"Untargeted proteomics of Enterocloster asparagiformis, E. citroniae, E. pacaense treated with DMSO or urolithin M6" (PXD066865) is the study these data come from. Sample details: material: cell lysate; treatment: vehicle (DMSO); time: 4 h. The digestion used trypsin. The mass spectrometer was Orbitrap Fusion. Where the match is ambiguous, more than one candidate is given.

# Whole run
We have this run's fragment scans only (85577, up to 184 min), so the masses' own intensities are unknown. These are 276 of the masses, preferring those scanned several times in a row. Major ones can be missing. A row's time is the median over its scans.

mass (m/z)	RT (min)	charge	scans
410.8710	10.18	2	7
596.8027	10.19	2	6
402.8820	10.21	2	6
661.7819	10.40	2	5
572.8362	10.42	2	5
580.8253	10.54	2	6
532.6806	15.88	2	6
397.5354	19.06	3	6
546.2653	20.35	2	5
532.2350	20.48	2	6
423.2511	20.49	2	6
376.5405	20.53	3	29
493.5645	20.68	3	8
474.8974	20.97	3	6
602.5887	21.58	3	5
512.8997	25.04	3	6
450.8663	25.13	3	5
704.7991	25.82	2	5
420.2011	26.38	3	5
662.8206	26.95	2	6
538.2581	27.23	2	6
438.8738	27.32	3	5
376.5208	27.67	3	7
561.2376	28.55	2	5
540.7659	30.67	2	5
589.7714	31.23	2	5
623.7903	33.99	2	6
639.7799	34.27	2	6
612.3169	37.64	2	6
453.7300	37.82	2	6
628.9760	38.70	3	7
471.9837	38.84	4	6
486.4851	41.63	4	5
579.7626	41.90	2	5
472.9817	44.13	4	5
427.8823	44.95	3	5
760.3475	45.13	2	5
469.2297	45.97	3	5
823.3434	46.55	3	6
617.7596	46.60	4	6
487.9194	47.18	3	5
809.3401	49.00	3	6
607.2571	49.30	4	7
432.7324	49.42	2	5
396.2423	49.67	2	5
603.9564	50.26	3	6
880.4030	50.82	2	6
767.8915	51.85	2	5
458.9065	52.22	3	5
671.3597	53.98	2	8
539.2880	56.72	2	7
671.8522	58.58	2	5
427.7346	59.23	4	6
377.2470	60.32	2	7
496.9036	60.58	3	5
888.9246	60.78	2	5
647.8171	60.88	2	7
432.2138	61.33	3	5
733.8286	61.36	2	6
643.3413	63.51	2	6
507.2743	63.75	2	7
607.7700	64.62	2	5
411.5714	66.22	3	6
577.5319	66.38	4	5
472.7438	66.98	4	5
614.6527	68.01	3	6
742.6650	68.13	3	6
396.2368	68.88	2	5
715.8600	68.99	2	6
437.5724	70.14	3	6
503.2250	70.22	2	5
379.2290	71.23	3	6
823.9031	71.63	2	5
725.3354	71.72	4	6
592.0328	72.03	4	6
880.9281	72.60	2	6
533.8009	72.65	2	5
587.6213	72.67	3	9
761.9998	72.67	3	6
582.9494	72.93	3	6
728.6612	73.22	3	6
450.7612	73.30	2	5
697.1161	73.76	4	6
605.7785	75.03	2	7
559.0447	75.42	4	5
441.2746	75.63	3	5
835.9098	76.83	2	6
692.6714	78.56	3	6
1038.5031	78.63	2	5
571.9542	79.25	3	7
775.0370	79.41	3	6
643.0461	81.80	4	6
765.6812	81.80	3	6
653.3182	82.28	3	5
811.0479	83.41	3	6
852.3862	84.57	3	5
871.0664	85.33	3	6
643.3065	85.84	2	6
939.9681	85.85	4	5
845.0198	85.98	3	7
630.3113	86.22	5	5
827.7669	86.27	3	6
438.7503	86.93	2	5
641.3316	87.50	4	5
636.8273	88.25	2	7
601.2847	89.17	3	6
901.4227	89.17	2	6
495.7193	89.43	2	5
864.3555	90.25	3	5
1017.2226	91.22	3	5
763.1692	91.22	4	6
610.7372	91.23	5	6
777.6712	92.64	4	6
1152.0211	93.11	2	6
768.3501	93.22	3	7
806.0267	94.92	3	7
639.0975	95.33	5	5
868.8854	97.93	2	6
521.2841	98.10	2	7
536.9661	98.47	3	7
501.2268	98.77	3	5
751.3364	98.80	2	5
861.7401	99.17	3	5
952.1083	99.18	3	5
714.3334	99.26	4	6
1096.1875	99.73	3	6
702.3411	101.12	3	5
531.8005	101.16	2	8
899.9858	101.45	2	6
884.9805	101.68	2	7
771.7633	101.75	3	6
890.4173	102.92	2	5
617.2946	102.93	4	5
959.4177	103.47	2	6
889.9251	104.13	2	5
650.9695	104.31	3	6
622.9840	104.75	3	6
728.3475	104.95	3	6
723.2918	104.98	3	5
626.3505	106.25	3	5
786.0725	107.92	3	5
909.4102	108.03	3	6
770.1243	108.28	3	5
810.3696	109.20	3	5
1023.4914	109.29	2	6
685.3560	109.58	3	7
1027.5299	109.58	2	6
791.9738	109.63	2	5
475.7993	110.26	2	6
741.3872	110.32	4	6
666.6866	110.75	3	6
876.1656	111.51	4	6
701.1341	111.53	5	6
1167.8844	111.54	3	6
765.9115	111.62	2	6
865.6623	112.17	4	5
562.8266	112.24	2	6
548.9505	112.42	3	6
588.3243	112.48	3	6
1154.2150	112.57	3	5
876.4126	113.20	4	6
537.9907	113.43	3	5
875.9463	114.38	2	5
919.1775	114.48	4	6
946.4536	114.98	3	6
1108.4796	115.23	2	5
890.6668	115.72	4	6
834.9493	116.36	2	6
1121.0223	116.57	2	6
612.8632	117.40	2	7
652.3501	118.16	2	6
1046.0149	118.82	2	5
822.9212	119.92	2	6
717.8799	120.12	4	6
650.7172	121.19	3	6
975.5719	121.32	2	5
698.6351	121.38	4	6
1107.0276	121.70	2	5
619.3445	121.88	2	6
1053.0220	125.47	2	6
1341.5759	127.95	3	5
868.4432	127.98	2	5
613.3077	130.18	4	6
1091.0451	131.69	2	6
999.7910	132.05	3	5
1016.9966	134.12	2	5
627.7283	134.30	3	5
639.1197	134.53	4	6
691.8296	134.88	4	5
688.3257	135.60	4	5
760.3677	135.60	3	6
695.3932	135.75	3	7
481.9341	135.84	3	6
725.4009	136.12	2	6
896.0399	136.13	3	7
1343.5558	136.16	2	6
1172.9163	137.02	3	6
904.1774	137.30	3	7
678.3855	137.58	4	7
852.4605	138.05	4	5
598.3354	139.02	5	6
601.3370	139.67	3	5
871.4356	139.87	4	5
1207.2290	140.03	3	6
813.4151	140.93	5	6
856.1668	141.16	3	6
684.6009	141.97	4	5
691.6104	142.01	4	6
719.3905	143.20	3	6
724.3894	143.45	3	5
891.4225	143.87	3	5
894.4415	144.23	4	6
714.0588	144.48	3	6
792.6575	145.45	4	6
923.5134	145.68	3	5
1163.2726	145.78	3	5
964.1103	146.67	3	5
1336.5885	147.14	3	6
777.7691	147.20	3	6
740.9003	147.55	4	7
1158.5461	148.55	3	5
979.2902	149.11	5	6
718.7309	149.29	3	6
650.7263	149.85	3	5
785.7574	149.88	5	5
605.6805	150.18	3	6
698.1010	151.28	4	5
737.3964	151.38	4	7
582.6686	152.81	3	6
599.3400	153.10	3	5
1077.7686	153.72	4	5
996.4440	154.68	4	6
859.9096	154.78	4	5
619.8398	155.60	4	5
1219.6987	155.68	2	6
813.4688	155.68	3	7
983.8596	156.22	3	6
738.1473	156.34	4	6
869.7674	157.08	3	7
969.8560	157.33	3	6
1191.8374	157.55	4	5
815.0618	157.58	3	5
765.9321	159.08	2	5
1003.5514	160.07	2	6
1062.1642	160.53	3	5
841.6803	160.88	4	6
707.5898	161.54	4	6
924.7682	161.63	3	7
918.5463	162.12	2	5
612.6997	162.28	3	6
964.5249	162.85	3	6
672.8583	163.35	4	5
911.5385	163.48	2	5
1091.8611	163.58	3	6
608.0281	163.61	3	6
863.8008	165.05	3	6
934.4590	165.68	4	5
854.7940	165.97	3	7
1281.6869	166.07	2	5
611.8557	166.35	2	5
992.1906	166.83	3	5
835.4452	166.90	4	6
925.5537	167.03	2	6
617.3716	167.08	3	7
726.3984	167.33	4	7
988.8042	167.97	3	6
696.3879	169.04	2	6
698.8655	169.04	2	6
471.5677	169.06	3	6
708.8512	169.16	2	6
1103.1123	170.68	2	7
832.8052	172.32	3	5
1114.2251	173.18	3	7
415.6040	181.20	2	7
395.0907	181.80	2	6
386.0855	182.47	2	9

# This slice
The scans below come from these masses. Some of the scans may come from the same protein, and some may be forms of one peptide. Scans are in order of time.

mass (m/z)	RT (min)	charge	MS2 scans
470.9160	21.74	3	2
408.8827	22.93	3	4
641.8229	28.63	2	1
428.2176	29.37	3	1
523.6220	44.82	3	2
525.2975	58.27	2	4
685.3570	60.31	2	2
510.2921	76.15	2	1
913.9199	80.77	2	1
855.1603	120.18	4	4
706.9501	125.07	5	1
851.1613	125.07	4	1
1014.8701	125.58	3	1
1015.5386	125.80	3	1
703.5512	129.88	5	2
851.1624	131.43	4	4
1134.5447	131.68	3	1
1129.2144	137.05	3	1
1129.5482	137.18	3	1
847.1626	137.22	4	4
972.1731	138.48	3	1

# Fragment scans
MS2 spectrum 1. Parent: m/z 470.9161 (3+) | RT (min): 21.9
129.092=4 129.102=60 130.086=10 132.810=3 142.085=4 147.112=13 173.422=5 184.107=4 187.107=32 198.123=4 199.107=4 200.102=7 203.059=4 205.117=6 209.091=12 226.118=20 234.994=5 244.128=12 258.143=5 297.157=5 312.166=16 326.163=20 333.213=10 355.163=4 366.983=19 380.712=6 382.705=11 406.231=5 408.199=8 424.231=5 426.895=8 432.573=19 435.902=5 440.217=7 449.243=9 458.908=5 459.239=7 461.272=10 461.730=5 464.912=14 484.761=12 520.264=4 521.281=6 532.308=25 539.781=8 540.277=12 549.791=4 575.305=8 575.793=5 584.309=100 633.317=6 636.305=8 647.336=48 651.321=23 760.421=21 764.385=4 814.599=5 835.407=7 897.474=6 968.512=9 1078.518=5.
Assignment: DKAQAHIDAGAK(+58.01)K
How sure: medium, 75%
Peak assignments: 129.102: y_1-H2O; 130.086: y_1-NH3; 147.112: y_1; 200.102: internal AQ; 226.118: b_2-H2O; 244.128: b_2; 258.143: y_5-NH3^2; 297.157: b_3-H2O; 326.163: b_6^2; 333.213: y_2; 380.712: y_7^2; 382.705: b_7^2; 408.199: internal AQAH; 432.573: y_12^3; 440.217: b_8^2; 449.243: y_8^2; 461.272: y_4; 464.912: p-H2O^3; 484.761: y_9^2; 532.308: y_5; 539.781: y_10-H2O^2; 540.277: y_10-NH3^2; 575.305: y_11-H2O^2; 575.793: y_11-NH3^2; 584.309: y_11^2; 633.317: b_6-H2O; 647.336: y_6; 651.321: b_6; 760.421: y_7; 897.474: y_8; 968.512: y_9; 1078.518: b_11

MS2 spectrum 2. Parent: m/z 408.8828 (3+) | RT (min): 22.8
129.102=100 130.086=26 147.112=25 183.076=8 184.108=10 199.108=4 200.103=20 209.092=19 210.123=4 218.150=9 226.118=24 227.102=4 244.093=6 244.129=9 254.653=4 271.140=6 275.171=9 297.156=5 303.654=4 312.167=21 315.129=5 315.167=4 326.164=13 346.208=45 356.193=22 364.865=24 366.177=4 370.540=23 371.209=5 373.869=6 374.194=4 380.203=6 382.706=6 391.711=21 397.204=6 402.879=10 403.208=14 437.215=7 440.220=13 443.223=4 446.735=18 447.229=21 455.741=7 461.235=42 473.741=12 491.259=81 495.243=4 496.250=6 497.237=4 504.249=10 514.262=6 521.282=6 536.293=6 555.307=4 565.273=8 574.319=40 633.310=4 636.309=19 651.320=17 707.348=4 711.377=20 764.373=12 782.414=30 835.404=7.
Assignment: DKAQAHIDAGAK
How sure: high, 99%
Peak assignments: 129.102: y_1-H2O; 130.086: y_1-NH3; 147.112: y_1; 200.103: internal AQ; 218.150: y_2; 226.118: b_2-H2O; 227.102: b_2-NH3; 244.093: internal DAG; 244.129: b_2; 271.140: internal AQA; 275.171: y_3; 297.156: b_3-H2O; 315.129: internal DAGA; 315.167: b_3; 326.164: b_6^2; 346.208: y_4; 356.193: y_7^2; 366.177: internal HID; 370.540: y_11^3; 374.194: b_7-NH3^2; 382.706: b_7^2; 391.711: y_8^2; 402.879: p-H2O^3; 403.208: p-NH3^3; 437.215: internal AHID; 440.220: b_8^2; 443.223: b_4; 446.735: y_9-H2O^2; 447.229: y_9-NH3^2; 455.741: y_9^2; 461.235: y_5; 491.259: y_10^2; 495.243: b_10-H2O^2; 496.250: b_5-H2O; 497.237: b_5-NH3; 504.249: b_10^2; 514.262: b_5; 555.307: y_11^2; 574.319: y_6; 633.310: b_6-H2O; 651.320: b_6; 711.377: y_7; 782.414: y_8

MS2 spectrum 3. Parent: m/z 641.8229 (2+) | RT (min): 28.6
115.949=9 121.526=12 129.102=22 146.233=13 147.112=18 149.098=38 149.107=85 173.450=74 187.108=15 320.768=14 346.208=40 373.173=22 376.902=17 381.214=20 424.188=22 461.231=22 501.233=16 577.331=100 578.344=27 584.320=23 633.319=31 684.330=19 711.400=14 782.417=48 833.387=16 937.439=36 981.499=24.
Compared with scan 2, the neutral mass is about 58.00 Da heavier. Shared peaks include scan 2's y_1, y_4, y_5 and y_8. Moved by the same mass, divided by the ion's charge: scan 2's b_3 to 373.173, b_4 to 501.233, y_11^2 to 584.320.
Assignment: DK(+58.01)AQAHIDAGAK
How sure: medium, 75%
Peak assignments: 129.102: y_1-H2O; 147.112: y_1; 346.208: y_4; 373.173: b_3; 461.231: y_5; 501.233: b_4; 584.320: y_11^2; 633.319: p-NH3^2; 782.417: y_8; 937.439: b_8; 981.499: y_10

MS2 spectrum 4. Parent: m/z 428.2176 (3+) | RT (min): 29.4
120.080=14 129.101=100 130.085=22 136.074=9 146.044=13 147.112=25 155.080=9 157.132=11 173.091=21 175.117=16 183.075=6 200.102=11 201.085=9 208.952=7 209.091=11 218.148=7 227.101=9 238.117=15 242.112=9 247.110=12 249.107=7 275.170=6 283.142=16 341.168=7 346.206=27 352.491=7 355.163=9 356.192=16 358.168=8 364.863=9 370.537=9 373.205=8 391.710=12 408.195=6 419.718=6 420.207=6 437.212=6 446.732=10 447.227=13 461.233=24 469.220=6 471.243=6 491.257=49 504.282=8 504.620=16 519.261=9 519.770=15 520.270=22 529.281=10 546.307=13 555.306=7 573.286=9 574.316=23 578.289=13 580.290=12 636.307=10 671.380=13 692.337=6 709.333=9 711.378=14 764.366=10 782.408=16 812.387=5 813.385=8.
Relative to scan 2, this peptide measures about 58.00 Da heavier. Recurring here: that scan's y_4, y_5, y_6, y_7, y_7^2, y_8, y_8^2 and y_10^2. Shifted by that mass, divided by the ion's charge: scan 2's b_6^2 to 355.163, b_8^2 to 469.220.
Assignment: DK(+58.01)AQAHIDAGAK
How sure: medium, 65%
Peak assignments: 129.101: y_1-H2O; 130.085: y_1-NH3; 147.112: y_1; 200.102: internal AGA; 218.148: y_2; 242.112: b_4-H2O^2; 275.170: y_3; 346.206: y_4; 355.163: b_6^2; 356.192: y_7^2; 391.710: y_8^2; 408.195: internal AQAH; 437.212: internal AHID; 446.732: y_9-H2O^2; 447.227: y_9-NH3^2; 461.233: y_5; 469.220: b_8^2; 491.257: y_10^2; 574.316: y_6; 711.378: y_7; 782.408: y_8

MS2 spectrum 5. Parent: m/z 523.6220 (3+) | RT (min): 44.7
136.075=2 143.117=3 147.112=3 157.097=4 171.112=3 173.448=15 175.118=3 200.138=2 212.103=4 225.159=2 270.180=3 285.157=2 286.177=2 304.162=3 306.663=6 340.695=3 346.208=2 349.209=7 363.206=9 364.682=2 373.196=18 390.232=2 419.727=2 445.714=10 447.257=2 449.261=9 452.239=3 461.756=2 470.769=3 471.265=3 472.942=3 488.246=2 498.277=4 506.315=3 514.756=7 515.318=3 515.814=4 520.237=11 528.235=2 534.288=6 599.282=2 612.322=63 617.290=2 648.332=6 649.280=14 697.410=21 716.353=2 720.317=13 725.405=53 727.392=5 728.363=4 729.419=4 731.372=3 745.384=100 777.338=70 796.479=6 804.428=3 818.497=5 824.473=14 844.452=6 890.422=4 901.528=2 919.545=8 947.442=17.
Assignment: ARAGAANIVPNSTGAAK
How sure: high, 99%
Peak assignments: 147.112: y_1; 200.138: y_2-H2O; 212.103: internal PN; 306.663: b_7^2; 346.208: y_4; 363.206: b_8^2; 364.682: y_8-NH3^2; 373.196: y_8^2; 447.257: y_5; 498.277: b_6; 534.288: y_6; 612.322: b_7; 648.332: y_7; 697.410: a_8; 725.405: b_8; 728.363: y_8-NH3; 745.384: y_8; 796.479: a_9; 824.473: b_9; 844.452: y_9

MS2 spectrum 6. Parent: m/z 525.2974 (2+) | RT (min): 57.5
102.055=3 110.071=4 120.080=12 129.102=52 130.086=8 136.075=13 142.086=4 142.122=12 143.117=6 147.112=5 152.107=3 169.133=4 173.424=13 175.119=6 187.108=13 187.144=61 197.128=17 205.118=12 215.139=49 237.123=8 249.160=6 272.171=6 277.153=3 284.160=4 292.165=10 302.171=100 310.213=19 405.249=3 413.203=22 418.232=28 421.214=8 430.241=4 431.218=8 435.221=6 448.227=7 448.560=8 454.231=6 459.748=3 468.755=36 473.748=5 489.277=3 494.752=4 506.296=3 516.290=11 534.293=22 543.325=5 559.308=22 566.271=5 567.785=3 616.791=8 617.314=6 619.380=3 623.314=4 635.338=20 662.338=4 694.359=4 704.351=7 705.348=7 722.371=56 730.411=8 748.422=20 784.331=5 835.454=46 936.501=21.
Assignment: not identified

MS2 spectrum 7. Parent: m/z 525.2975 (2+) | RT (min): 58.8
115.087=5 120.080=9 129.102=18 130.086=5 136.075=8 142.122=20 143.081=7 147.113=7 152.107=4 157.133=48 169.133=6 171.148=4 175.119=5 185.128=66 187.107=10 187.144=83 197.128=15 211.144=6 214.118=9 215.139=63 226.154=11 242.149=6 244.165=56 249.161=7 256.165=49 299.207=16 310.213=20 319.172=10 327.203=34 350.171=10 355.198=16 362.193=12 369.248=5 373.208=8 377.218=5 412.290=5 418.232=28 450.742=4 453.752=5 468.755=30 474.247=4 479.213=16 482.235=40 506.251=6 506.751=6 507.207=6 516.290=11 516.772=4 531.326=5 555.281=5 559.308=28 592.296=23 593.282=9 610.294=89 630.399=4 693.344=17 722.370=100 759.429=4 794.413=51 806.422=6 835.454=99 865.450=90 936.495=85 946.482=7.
Assignment: ITIYK(+58.01)EPK
How sure: medium, 75%
Peak assignments: 129.102: y_1-H2O; 130.086: y_1-NH3; 136.075: imm(Y); 147.113: y_1; 187.144: a_2; 197.128: b_2-H2O; 215.139: b_2; 226.154: y_2-H2O; 244.165: y_2; 310.213: b_3-H2O; 350.171: internal YK(+58.01); 355.198: y_3-H2O; 373.208: y_3; 418.232: y_6^2; 468.755: y_7^2; 479.213: internal YK(+58.01)E; 516.290: p-H2O^2; 559.308: y_4; 592.296: internal IYK(+58.01)E; 722.370: y_5; 806.422: b_6; 835.454: y_6; 936.495: y_7

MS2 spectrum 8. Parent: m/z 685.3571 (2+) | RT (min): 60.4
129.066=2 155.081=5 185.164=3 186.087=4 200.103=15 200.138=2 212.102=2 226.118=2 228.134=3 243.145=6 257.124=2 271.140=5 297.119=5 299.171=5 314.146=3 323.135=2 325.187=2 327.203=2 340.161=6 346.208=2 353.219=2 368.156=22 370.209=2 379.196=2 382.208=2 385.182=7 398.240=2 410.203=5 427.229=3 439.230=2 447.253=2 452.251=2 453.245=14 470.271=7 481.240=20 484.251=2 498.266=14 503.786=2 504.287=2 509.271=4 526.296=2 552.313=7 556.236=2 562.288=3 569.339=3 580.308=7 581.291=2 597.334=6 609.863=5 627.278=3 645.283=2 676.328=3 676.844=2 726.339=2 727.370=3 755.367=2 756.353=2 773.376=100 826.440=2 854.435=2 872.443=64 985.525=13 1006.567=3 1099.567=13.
Assignment: AGAANIVPNS(+27.99)TGAAK
How sure: fairly high, 85%
Peak assignments: 129.066: b_2; 186.087: internal AN; 200.103: b_3; 200.138: y_2-H2O; 212.102: internal PN; 228.134: internal NI; 243.145: a_4; 257.124: internal AAN; 271.140: b_4; 299.171: internal ANI; 314.146: internal GAAN; 327.203: internal NIV; 346.208: y_4; 368.156: b_5-NH3; 370.209: internal AANI; 385.182: b_5; 398.240: internal ANIV; 447.253: y_5; 470.271: a_6; 481.240: b_6-NH3; 498.266: b_6; 556.236: internal PNS(+27.99)TGA; 562.288: y_6; 569.339: a_7; 580.308: b_7-NH3; 597.334: b_7; 676.328: y_7; 676.844: p-NH3^2; 755.367: y_8-H2O; 756.353: y_8-NH3; 773.376: y_8; 854.435: y_9-H2O; 872.443: y_9; 985.525: y_10; 1099.567: y_11

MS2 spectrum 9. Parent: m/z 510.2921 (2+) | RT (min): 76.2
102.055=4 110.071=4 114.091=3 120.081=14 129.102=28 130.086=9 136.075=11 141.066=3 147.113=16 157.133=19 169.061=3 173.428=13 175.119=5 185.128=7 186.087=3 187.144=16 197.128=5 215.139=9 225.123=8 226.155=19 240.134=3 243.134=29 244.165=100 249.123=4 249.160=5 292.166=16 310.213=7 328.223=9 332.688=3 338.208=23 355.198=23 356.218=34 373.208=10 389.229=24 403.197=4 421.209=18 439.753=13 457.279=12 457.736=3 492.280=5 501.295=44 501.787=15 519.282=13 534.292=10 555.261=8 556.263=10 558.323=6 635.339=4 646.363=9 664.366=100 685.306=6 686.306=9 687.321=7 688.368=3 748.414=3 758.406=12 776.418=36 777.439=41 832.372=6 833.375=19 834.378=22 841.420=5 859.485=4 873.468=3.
Assignment: (+27.99)-ITIYKEPK
How sure: fairly high, 90%
Peak assignments: 102.055: imm(E); 114.091: a_1; 129.102: y_1-H2O; 130.086: y_1-NH3; 136.075: imm(Y); 147.113: y_1; 215.139: a_2; 225.123: b_2-H2O; 226.155: y_2-H2O; 243.134: b_2; 244.165: y_2; 292.166: internal YK; 328.223: a_3; 332.688: y_5^2; 338.208: b_3-H2O; 355.198: y_3-H2O; 356.218: b_3; 373.208: y_3; 389.229: y_6^2; 403.197: internal YKE-H2O; 421.209: internal YKE; 439.753: y_7^2; 519.282: b_4; 534.292: internal IYKE; 664.366: y_5; 758.406: b_6-H2O; 776.418: b_6; 873.468: b_7

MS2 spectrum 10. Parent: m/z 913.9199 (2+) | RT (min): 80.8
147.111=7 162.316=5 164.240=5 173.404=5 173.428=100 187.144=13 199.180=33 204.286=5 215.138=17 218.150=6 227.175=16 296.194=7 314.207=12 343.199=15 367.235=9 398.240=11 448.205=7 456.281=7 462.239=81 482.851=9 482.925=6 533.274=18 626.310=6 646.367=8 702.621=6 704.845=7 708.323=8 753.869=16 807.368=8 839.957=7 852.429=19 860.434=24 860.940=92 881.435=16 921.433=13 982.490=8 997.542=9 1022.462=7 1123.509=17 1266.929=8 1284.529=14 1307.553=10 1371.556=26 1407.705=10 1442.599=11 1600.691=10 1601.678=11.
Assignment: IISAASC[+58.0055]TTNC[+58.0055]LAPM[+15.9949]AK
How sure: fairly high, 90%
Peak assignments: 147.111: y_1; 199.180: a_2; 218.150: y_2; 227.175: b_2; 296.194: b_3-H2O; 314.207: b_3; 343.199: internal ISAA; 367.235: b_4-H2O; 398.240: y_4-CH4SO; 456.281: b_5; 462.239: y_4; 533.274: y_5; 646.367: y_6; 807.368: y_7; 1022.462: y_9; 1123.509: y_10; 1284.529: y_11; 1307.553: y_12-CH4SO; 1371.556: y_12; 1442.599: y_13

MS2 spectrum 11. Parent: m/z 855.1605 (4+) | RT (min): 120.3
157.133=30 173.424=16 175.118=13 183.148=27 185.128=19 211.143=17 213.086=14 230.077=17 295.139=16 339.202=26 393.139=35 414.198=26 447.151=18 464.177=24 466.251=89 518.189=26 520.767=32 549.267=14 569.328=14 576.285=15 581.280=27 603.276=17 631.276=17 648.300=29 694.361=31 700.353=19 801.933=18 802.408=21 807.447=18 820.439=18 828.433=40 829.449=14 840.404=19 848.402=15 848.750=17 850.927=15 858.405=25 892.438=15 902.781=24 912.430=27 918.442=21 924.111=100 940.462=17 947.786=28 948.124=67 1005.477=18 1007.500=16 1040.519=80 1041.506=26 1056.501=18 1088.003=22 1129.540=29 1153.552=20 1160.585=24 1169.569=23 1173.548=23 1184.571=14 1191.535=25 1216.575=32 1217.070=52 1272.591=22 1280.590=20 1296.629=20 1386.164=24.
Assignment: ALNDYAPIQSGIM(+15.99)STIHAYTGDQM(+15.99)ILDGPHR
How sure: fairly high, 90%
Peak assignments: 157.133: a_2; 175.118: y_1; 185.128: b_2; 339.202: internal PIQ; 393.139: internal NDY; 414.198: b_4; 464.177: internal NDYA; 466.251: y_4; 581.280: y_5; 631.276: b_6-NH3; 648.300: b_6; 694.361: y_6; 807.447: y_7; 924.111: y_25^3; 947.786: y_26^3; 948.124: y_26^3 13C; 1005.477: y_18-H2O^2; 1056.501: b_10-NH3; 1088.003: y_19^2; 1184.571: y_22-CH4SO^2; 1216.575: y_22^2; 1217.070: y_22^2 13C; 1280.590: y_23^2

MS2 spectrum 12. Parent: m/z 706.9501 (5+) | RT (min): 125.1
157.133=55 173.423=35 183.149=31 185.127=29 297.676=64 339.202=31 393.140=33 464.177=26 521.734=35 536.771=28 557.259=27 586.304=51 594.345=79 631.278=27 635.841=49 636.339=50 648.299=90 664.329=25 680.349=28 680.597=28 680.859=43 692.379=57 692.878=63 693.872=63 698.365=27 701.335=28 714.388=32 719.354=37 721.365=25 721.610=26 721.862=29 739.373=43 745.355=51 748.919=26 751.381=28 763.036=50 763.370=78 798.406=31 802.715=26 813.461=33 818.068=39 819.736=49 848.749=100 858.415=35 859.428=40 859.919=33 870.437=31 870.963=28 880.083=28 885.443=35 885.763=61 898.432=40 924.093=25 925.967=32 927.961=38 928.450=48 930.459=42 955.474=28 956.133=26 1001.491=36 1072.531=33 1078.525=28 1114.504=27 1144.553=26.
Assignment: ALNDYAPIQSGIMSTIHAYTGDQM(+15.99)ILDGPHRK selected as M+1
How sure: fairly high, 90%
Peak assignments: 157.133: a_2; 185.127: b_2; 297.676: y_5^2; 339.202: internal PIQ; 393.140: internal NDY; 464.177: internal NDYA; 594.345: y_5; 631.278: b_6-NH3; 648.299: b_6; 719.354: y_19^3; 745.355: b_7; 763.036: y_20^3; 763.370: y_20^3 13C; 819.736: y_22^3; 848.749: y_23^3; 859.428: y_15^2; 898.432: b_17-NH3^2; 927.961: y_16^2; 1078.525: y_19^2

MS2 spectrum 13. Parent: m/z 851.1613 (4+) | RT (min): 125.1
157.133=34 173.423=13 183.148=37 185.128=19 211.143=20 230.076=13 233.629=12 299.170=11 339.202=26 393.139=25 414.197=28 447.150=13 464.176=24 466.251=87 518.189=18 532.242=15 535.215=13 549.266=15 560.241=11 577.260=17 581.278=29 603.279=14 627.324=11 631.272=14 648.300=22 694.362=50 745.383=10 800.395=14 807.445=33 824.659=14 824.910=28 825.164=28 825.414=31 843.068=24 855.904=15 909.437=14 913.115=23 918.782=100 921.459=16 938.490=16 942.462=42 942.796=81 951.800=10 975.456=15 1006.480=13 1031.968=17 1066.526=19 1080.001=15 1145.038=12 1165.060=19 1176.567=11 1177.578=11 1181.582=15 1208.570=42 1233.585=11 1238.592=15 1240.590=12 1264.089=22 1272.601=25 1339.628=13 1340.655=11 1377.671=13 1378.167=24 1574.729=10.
Compared with scan 11, this peptide measures about 16.00 Da lighter. Recurring here: scan 11's b_2, b_4, b_6, y_4, y_5, y_6 and y_7. Shifted by that mass, divided by the ion's charge: scan 11's y_19^2 to 1080.001, y_22^2 to 1208.570, y_23^2 to 1272.601, y_25^3 to 918.782, y_26^3 to 942.462.
Assignment: ALNDYAPIQSGIM(+15.99)STIHAYTGDQMILDGPHR
How sure: high, 99%
Peak assignments: 157.133: a_2; 183.148: internal PI-CO; 185.128: b_2; 211.143: internal PI; 230.076: internal ND; 233.629: y_4^2; 299.170: b_3; 339.202: internal PIQ; 393.139: internal NDY; 414.197: b_4; 464.176: internal NDYA; 466.251: y_4; 549.266: a_5; 577.260: b_5; 581.278: y_5; 631.272: b_6-NH3; 648.300: b_6; 694.362: y_6; 807.445: y_7; 855.904: y_15^2; 918.782: y_25^3; 921.459: y_8-NH3; 938.490: y_8; 942.462: y_26^3; 942.796: y_26^3 13C; 1006.480: y_18^2; 1080.001: y_19^2; 1165.060: y_21^2; 1176.567: y_22-CH4SO^2; 1208.570: y_22^2; 1238.592: y_11; 1264.089: y_23-NH3^2; 1272.601: y_23^2; 1339.628: y_12; 1377.671: y_25^2; 1378.167: y_25^2 13C

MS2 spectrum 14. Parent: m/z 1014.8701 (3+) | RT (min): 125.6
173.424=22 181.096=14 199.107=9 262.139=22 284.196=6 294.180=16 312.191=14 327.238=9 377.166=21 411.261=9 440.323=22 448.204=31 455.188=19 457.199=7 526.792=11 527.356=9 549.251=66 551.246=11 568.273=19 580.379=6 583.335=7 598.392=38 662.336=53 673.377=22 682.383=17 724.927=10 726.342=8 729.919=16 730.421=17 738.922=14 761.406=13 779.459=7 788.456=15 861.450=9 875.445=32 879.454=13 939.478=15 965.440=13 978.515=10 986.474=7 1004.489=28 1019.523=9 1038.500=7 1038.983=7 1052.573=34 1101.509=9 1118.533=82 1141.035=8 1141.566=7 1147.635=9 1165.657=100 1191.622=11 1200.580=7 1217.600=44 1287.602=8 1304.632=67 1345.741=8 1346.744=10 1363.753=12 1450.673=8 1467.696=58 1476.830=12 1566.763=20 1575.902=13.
Assignment: KVVISAPAGNDLPTIVYSVNENVLTADDK
How sure: high, 99%
Peak assignments: 181.096: internal PT-H2O; 199.107: internal PT; 262.139: y_2; 294.180: internal LPT-H2O; 312.191: internal LPT; 327.238: b_3; 377.166: y_3; 411.261: internal PTIV; 440.323: b_4; 448.204: y_4; 455.188: internal PAGND; 526.792: b_11^2; 527.356: b_5; 549.251: y_5; 568.273: internal PAGNDL; 580.379: b_6-H2O; 583.335: b_12^2; 598.392: b_6; 662.336: y_6; 673.377: b_14-H2O^2; 682.383: b_14^2; 729.919: b_15-H2O^2; 730.421: b_15-H2O^2 13C; 738.922: b_15^2; 761.406: y_7; 779.459: b_16-H2O^2; 788.456: b_16^2; 875.445: y_8; 939.478: y_17^2; 986.474: y_9-H2O; 1004.489: y_9; 1052.573: b_11; 1101.509: y_10-NH3; 1118.533: y_10; 1165.657: b_12; 1200.580: y_11-NH3; 1217.600: y_11; 1287.602: y_12-NH3; 1304.632: y_12; 1345.741: b_14-H2O; 1346.744: b_14-H2O 13C; 1363.753: b_14; 1450.673: y_13-NH3; 1467.696: y_13; 1476.830: b_15; 1566.763: y_14; 1575.902: b_16

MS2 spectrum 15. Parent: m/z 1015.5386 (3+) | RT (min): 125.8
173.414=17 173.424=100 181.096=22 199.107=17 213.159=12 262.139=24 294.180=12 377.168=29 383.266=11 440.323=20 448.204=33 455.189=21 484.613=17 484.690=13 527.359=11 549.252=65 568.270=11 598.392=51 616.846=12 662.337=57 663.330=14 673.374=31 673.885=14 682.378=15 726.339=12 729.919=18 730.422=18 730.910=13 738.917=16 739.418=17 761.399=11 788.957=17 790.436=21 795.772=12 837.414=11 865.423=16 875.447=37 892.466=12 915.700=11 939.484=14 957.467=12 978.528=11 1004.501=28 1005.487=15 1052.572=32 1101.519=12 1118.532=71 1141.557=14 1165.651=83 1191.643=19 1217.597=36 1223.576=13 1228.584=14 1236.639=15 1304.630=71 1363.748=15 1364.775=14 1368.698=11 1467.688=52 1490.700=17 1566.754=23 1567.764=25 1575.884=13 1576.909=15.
Assignment: KVVISAPAGNDLPTIVYSVNENVLTADDK selected as M+2
How sure: high, 99%
Peak assignments: 181.096: internal PT-H2O; 199.107: internal PT; 213.159: internal VI; 262.139: y_2; 377.168: y_3; 440.323: b_4; 448.204: y_4; 455.189: internal PAGND; 527.359: b_5; 549.252: y_5; 568.270: internal PAGNDL; 598.392: b_6; 662.337: y_6; 673.374: b_14-H2O^2; 682.378: b_14^2; 729.919: b_15-H2O^2; 730.422: b_15-NH3^2; 738.917: b_15^2; 739.418: b_15^2 13C; 761.399: y_7; 875.447: y_8; 939.484: y_17^2; 1004.501: y_9; 1052.572: b_11; 1101.519: y_10-NH3; 1118.532: y_10; 1165.651: b_12; 1217.597: y_11; 1304.630: y_12; 1363.748: b_14; 1467.688: y_13; 1566.754: y_14; 1567.764: y_14 13C; 1575.884: b_16

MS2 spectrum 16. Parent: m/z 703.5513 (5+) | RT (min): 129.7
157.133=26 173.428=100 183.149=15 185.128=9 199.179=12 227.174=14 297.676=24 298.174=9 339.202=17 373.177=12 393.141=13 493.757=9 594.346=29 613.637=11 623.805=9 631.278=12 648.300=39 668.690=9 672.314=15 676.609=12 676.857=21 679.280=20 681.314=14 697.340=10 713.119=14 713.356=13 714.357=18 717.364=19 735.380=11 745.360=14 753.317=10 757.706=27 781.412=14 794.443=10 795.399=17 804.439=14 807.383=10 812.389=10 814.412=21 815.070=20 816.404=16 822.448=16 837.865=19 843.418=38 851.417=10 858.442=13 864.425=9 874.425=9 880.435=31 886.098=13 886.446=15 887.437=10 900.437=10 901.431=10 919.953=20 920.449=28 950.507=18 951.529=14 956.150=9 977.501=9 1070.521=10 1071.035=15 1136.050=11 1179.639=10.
Against scan 11, the neutral mass is about 96.11 Da heavier. Recurring here: scan 11's b_2 and b_6. Shifted by that mass, divided by the ion's charge: that scan's y_19^2 to 1136.050 (y_20^2 here), y_25^3 to 956.150 (y_26^3 here).
Assignment: ALNDYAPIQSGIMSTIHAYTGDQMILDGPHRK
How sure: fairly high, 90%
Peak assignments: 157.133: a_2; 185.128: b_2; 297.676: y_5^2; 339.202: internal PIQ; 393.141: internal NDY; 594.346: y_5; 613.637: y_16^3; 631.278: b_6-NH3; 648.300: b_6; 745.360: b_7; 757.706: y_20^3; 795.399: y_21^3; 804.439: y_7-H2O; 807.383: y_14-NH3^2; 814.412: y_22^3; 822.448: y_7; 843.418: y_23^3; 851.417: y_15^2; 858.442: b_8; 886.098: y_24^3; 919.953: y_16^2; 920.449: y_16^2 13C; 956.150: y_26^3; 1070.521: y_19^2; 1136.050: y_20^2

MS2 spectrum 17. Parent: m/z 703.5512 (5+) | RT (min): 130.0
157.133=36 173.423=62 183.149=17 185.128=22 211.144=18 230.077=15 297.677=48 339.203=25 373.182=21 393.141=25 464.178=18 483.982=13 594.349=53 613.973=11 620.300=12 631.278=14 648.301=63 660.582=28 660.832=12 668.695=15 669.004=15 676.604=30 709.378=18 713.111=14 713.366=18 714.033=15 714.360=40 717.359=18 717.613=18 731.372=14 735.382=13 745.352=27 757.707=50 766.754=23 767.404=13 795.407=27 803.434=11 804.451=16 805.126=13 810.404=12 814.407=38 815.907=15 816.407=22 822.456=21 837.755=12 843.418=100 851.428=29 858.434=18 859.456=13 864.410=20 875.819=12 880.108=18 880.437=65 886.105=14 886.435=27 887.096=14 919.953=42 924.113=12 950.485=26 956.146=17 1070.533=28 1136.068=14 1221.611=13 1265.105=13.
The same precursor as scan 16 and at about the same time. Shared peaks include that scan's y_19^2, y_20^2, y_20^3, y_21^3, y_22^3, y_23^3, y_24^3 and y_26^3.
Assignment: ALNDYAPIQSGIMSTIHAYTGDQMILDGPHRK
How sure: fairly high, 90%
Peak assignments: 157.133: a_2; 183.149: internal PI-CO; 185.128: b_2; 211.144: internal PI; 230.077: internal ND; 297.677: y_5^2; 339.203: internal PIQ; 393.141: internal NDY; 464.178: internal NDYA; 594.349: y_5; 620.300: a_6; 631.278: b_6-NH3; 648.301: b_6; 709.378: y_6; 714.033: y_19^3; 717.359: a_7; 745.352: b_7; 757.707: y_20^3; 795.407: y_21^3; 804.451: y_7-H2O; 814.407: y_22^3; 815.907: y_14^2; 816.407: y_14^2 13C; 822.456: y_7; 843.418: y_23^3; 851.428: y_15^2; 858.434: b_8; 886.105: y_24^3; 886.435: y_24^3 13C; 919.953: y_16^2; 956.146: y_26^3; 1070.533: y_19^2; 1136.068: y_20^2

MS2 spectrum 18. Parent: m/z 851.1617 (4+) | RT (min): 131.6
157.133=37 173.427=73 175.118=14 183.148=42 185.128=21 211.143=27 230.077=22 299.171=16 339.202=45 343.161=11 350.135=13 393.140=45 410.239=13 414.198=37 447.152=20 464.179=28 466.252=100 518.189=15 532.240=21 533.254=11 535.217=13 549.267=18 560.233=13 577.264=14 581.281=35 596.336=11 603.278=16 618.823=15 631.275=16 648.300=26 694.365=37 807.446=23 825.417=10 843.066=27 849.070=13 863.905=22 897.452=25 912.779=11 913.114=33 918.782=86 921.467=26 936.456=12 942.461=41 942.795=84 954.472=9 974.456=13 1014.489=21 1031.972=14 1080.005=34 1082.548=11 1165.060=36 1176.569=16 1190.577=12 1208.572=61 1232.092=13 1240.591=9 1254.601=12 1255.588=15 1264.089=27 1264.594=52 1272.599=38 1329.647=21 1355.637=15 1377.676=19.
The same precursor as scan 13, but 7 min later. A modification may sit on another residue here, which would move the fragments between the two sites. Recurring here: that scan's y_6, y_7, y_19^2, y_21^2, y_22^2, y_23^2, y_25^2 and y_25^3.
Assignment: ALNDYAPIQSGIMSTIHAYTGDQM(+15.99)ILDGPHR
How sure: high, 99%
Peak assignments: 157.133: a_2; 175.118: y_1; 183.148: internal PI-CO; 185.128: b_2; 211.143: internal PI; 230.077: internal ND; 299.171: b_3; 339.202: internal PIQ; 343.161: internal LND; 350.135: internal DYA; 393.140: internal NDY; 410.239: internal APIQ; 414.198: b_4; 464.179: internal NDYA; 466.252: y_4; 533.254: y_9-NH3^2; 549.267: a_5; 560.233: b_5-NH3; 577.264: b_5; 581.281: y_5; 631.275: b_6-NH3; 648.300: b_6; 694.365: y_6; 807.446: y_7; 863.905: y_15^2; 918.782: y_25^3; 942.461: b_18^2; 954.472: y_8; 1014.489: y_18^2; 1080.005: y_19^2; 1082.548: y_9; 1165.060: y_21^2; 1176.569: y_22-CH4SO^2; 1208.572: y_22^2; 1254.601: y_11; 1264.089: y_23-NH3^2; 1264.594: y_23-NH3^2 13C; 1272.599: y_23^2; 1355.637: y_12; 1377.676: y_25^2

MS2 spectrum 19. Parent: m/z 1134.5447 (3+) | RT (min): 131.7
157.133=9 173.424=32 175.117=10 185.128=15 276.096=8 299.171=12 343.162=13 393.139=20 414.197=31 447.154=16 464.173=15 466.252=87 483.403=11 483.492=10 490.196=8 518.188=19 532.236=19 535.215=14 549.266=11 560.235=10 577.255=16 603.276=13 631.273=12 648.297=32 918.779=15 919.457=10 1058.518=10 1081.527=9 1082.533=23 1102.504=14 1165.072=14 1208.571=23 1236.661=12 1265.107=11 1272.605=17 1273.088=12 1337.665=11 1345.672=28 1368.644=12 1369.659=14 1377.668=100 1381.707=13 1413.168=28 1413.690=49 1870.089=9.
The same neutral mass as scan 13, in a different charge state, but 7 min later. A modification may sit on another residue here, which would move the fragments between the two sites. Shared peaks include scan 13's b_4, b_5, b_6, y_4, y_21^2, y_22^2, y_23^2 and y_25^2.
Assignment: ALNDYAPIQSGIMSTIHAYTGDQM(+15.99)ILDGPHR
How sure: fairly high, 85%
Peak assignments: 157.133: a_2; 175.117: y_1; 185.128: b_2; 299.171: b_3; 343.162: internal LND; 393.139: internal NDY; 414.197: b_4; 464.173: internal NDYA; 466.252: y_4; 549.266: a_5; 560.235: b_5-NH3; 577.255: b_5; 631.273: b_6-NH3; 648.297: b_6; 1082.533: y_9; 1165.072: y_21^2; 1208.571: y_22^2; 1272.605: y_23^2; 1345.672: y_25-CH4SO^2; 1368.644: y_25-H2O^2; 1377.668: y_25^2; 1413.168: y_26^2

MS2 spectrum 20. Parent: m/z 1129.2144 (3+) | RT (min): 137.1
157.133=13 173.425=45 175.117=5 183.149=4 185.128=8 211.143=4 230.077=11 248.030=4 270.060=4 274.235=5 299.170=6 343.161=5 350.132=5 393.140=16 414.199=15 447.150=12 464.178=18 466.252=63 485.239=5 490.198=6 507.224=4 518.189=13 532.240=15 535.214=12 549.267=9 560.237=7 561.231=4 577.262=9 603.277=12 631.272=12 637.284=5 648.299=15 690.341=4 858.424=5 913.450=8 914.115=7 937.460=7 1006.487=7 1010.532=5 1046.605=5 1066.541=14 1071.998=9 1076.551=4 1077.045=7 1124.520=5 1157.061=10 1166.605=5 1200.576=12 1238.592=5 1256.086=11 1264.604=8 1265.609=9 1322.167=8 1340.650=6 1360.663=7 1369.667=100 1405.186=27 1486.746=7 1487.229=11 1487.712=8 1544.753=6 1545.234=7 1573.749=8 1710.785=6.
Relative to scan 19, the neutral mass is about 15.99 Da lighter. Shared peaks include that scan's b_2, b_3, b_4, b_5, b_6, y_1 and y_4. Shifted by that mass, divided by the ion's charge: that scan's y_9 to 1066.541, y_21^2 to 1157.061, y_22^2 to 1200.576, y_23^2 to 1264.604, y_25^2 to 1369.667.
Assignment: ALNDYAPIQSGIMSTIHAYTGDQMILDGPHR
How sure: high, 99%
Peak assignments: 157.133: a_2; 175.117: y_1; 183.149: internal PI-CO; 185.128: b_2; 211.143: internal PI; 230.077: internal ND; 299.170: b_3; 343.161: internal LND; 350.132: internal DYA; 393.140: internal NDY; 414.199: b_4; 464.178: internal NDYA; 466.252: y_4; 549.267: a_5; 560.237: b_5-NH3; 577.262: b_5; 631.272: b_6-NH3; 648.299: b_6; 858.424: b_8; 1006.487: y_18^2; 1066.541: y_9; 1071.998: y_19^2; 1157.061: y_21^2; 1200.576: y_22^2; 1238.592: y_11; 1256.086: y_23-NH3^2; 1264.604: y_23^2; 1360.663: y_25-H2O^2; 1369.667: y_25^2; 1405.186: y_26^2; 1486.746: y_27^2; 1544.753: b_15-H2O; 1573.749: y_14; 1710.785: y_15

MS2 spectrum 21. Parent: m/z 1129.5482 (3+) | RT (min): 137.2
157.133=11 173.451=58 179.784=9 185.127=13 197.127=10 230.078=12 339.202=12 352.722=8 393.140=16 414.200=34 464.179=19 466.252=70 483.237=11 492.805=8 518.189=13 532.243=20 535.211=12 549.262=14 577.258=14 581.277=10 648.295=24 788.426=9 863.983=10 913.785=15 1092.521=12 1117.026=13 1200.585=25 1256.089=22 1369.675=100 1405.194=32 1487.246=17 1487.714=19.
Assignment: ALNDYAPIQSGIMSTIHAYTGDQMILDGPHR selected as M+1
How sure: low, 60%
Peak assignments: 157.133: a_2; 185.127: b_2; 230.078: internal ND; 339.202: internal PIQ; 393.140: internal NDY; 414.200: b_4; 464.179: internal NDYA; 466.252: y_4; 577.258: b_5; 581.277: y_5; 648.295: b_6; 1200.585: y_22^2; 1256.089: y_23-NH3^2; 1369.675: y_25^2; 1405.194: y_26^2

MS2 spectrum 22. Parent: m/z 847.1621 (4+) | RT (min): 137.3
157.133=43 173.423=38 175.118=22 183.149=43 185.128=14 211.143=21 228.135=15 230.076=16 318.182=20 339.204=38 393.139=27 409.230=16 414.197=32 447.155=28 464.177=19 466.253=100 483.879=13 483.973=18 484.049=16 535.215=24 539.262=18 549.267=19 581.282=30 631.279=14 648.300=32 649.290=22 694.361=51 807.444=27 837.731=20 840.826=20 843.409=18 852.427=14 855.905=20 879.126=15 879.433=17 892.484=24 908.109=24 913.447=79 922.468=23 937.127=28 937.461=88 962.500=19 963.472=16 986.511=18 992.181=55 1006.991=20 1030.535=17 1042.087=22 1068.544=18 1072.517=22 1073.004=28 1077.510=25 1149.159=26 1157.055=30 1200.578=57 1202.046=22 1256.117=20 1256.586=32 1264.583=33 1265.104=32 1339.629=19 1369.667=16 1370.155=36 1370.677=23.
The same neutral mass as scan 20, in a different charge state and at about the same time. Shared peaks include that scan's b_2, b_4, b_6, y_1, y_4, y_21^2, y_22^2 and y_25^2.
Assignment: ALNDYAPIQSGIMSTIHAYTGDQMILDGPHR
How sure: high, 99%
Peak assignments: 157.133: a_2; 175.118: y_1; 185.128: b_2; 339.204: internal PIQ; 393.139: internal NDY; 409.230: y_3; 414.197: b_4; 464.177: internal NDYA; 466.253: y_4; 581.282: y_5; 648.300: b_6; 694.361: y_6; 807.444: y_7; 843.409: y_23^3; 855.905: y_15^2; 913.447: y_25^3; 937.127: y_26^3; 937.461: y_26^3 13C; 1157.055: y_21^2; 1200.578: y_22^2; 1339.629: y_12; 1369.667: y_25^2

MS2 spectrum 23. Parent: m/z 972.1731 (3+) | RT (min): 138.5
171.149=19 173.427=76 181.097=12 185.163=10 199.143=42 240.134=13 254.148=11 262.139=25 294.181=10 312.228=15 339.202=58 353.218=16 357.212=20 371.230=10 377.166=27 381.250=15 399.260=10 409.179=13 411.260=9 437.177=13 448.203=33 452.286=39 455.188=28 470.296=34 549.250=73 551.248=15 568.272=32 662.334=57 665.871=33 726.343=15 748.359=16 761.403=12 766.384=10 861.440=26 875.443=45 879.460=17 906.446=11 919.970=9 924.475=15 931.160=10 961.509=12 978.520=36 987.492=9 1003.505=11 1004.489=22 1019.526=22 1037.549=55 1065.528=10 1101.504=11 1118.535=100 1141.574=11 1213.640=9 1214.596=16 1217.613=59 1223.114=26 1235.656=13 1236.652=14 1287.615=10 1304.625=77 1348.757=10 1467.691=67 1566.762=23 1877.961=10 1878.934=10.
Compared with scan 14, this peptide measures about 128.09 Da lighter. Recurring here: scan 14's y_7, y_8, y_9, y_10, y_11, y_12, y_13 and y_14. Shifted by that mass: that scan's b_3 to 199.143 (b_2 here), b_4 to 312.228 (b_3 here), b_5 to 399.260 (b_4 here), b_6 to 470.296 (b_5 here), b_11 to 924.475 (b_10 here).
Assignment: VVISAPAGNDLPTIVYSVNENVLTADDK
How sure: high, 99%
Peak assignments: 171.149: a_2; 199.143: b_2; 240.134: internal APA; 262.139: y_2; 312.228: b_3; 371.230: internal VISA; 377.166: y_3; 381.250: b_4-H2O; 399.260: b_4; 411.260: internal PTIV; 448.203: y_4; 452.286: b_5-H2O; 455.188: internal PAGND; 470.296: b_5; 549.250: y_5; 551.248: y_10-NH3^2; 568.272: internal PAGNDL; 662.334: y_6; 761.403: y_7; 875.443: y_8; 924.475: b_10; 987.492: y_18-NH3^2; 1004.489: y_9; 1037.549: b_11; 1101.504: y_10-NH3; 1118.535: y_10; 1214.596: y_23-NH3^2; 1217.613: y_11; 1223.114: y_23^2; 1235.656: b_13; 1236.652: b_13 13C; 1287.615: y_12-NH3; 1304.625: y_12; 1348.757: b_14; 1467.691: y_13; 1566.762: y_14; 1877.961: y_17

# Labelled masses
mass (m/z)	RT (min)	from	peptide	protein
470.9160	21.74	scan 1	DKAQAHIDAGAK(+58.01)K (uncertain)	gap, if the peptide is right
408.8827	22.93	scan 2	DKAQAHIDAGAK	gap
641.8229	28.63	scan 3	DK(+58.01)AQAHIDAGAK (uncertain)	gap, if the peptide is right
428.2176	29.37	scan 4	DK(+58.01)AQAHIDAGAK (uncertain)	gap, if the peptide is right
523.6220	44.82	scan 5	ARAGAANIVPNSTGAAK	gap
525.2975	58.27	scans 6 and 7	ITIYK(+58.01)EPK (uncertain)	gap, if the peptide is right
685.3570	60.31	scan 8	AGAANIVPNS(+27.99)TGAAK	gap
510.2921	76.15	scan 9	(+27.99)-ITIYKEPK	gap
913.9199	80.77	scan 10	IISAASC[+58.0055]TTNC[+58.0055]LAPM[+15.9949]AK	gap
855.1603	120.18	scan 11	ALNDYAPIQSGIM(+15.99)STIHAYTGDQM(+15.99)ILDGPHR	gap
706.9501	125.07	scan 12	ALNDYAPIQSGIMSTIHAYTGDQM(+15.99)ILDGPHRK selected as M+1	gap
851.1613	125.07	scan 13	ALNDYAPIQSGIM(+15.99)STIHAYTGDQMILDGPHR	gap
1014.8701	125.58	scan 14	KVVISAPAGNDLPTIVYSVNENVLTADDK	gap
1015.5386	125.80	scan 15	KVVISAPAGNDLPTIVYSVNENVLTADDK selected as M+2	gap
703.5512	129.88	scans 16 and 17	ALNDYAPIQSGIMSTIHAYTGDQMILDGPHRK	gap
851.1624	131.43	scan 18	ALNDYAPIQSGIMSTIHAYTGDQM(+15.99)ILDGPHR	gap
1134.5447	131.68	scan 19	ALNDYAPIQSGIMSTIHAYTGDQM(+15.99)ILDGPHR	gap
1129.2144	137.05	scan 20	ALNDYAPIQSGIMSTIHAYTGDQMILDGPHR	gap
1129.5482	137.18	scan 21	ALNDYAPIQSGIMSTIHAYTGDQMILDGPHR selected as M+1 (uncertain)	gap, if the peptide is right
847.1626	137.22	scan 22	ALNDYAPIQSGIMSTIHAYTGDQMILDGPHR	gap
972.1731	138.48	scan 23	VVISAPAGNDLPTIVYSVNENVLTADDK	gap

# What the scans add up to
- Scans 2, 5, 8, 9, 10, 11, 12, 13, 14, 15, 16, 17, 18, 19, 20, 22 and 23: 9 peptides of Glyceraldehyde-3-phosphate dehydrogenase (gap, A0ABV1D812, Enterocloster hominis). These scans cover residues 79-86, 111-200 and 206-222 of its 343 residues. Scans 1, 3, 4, 7 and 21 may belong here too.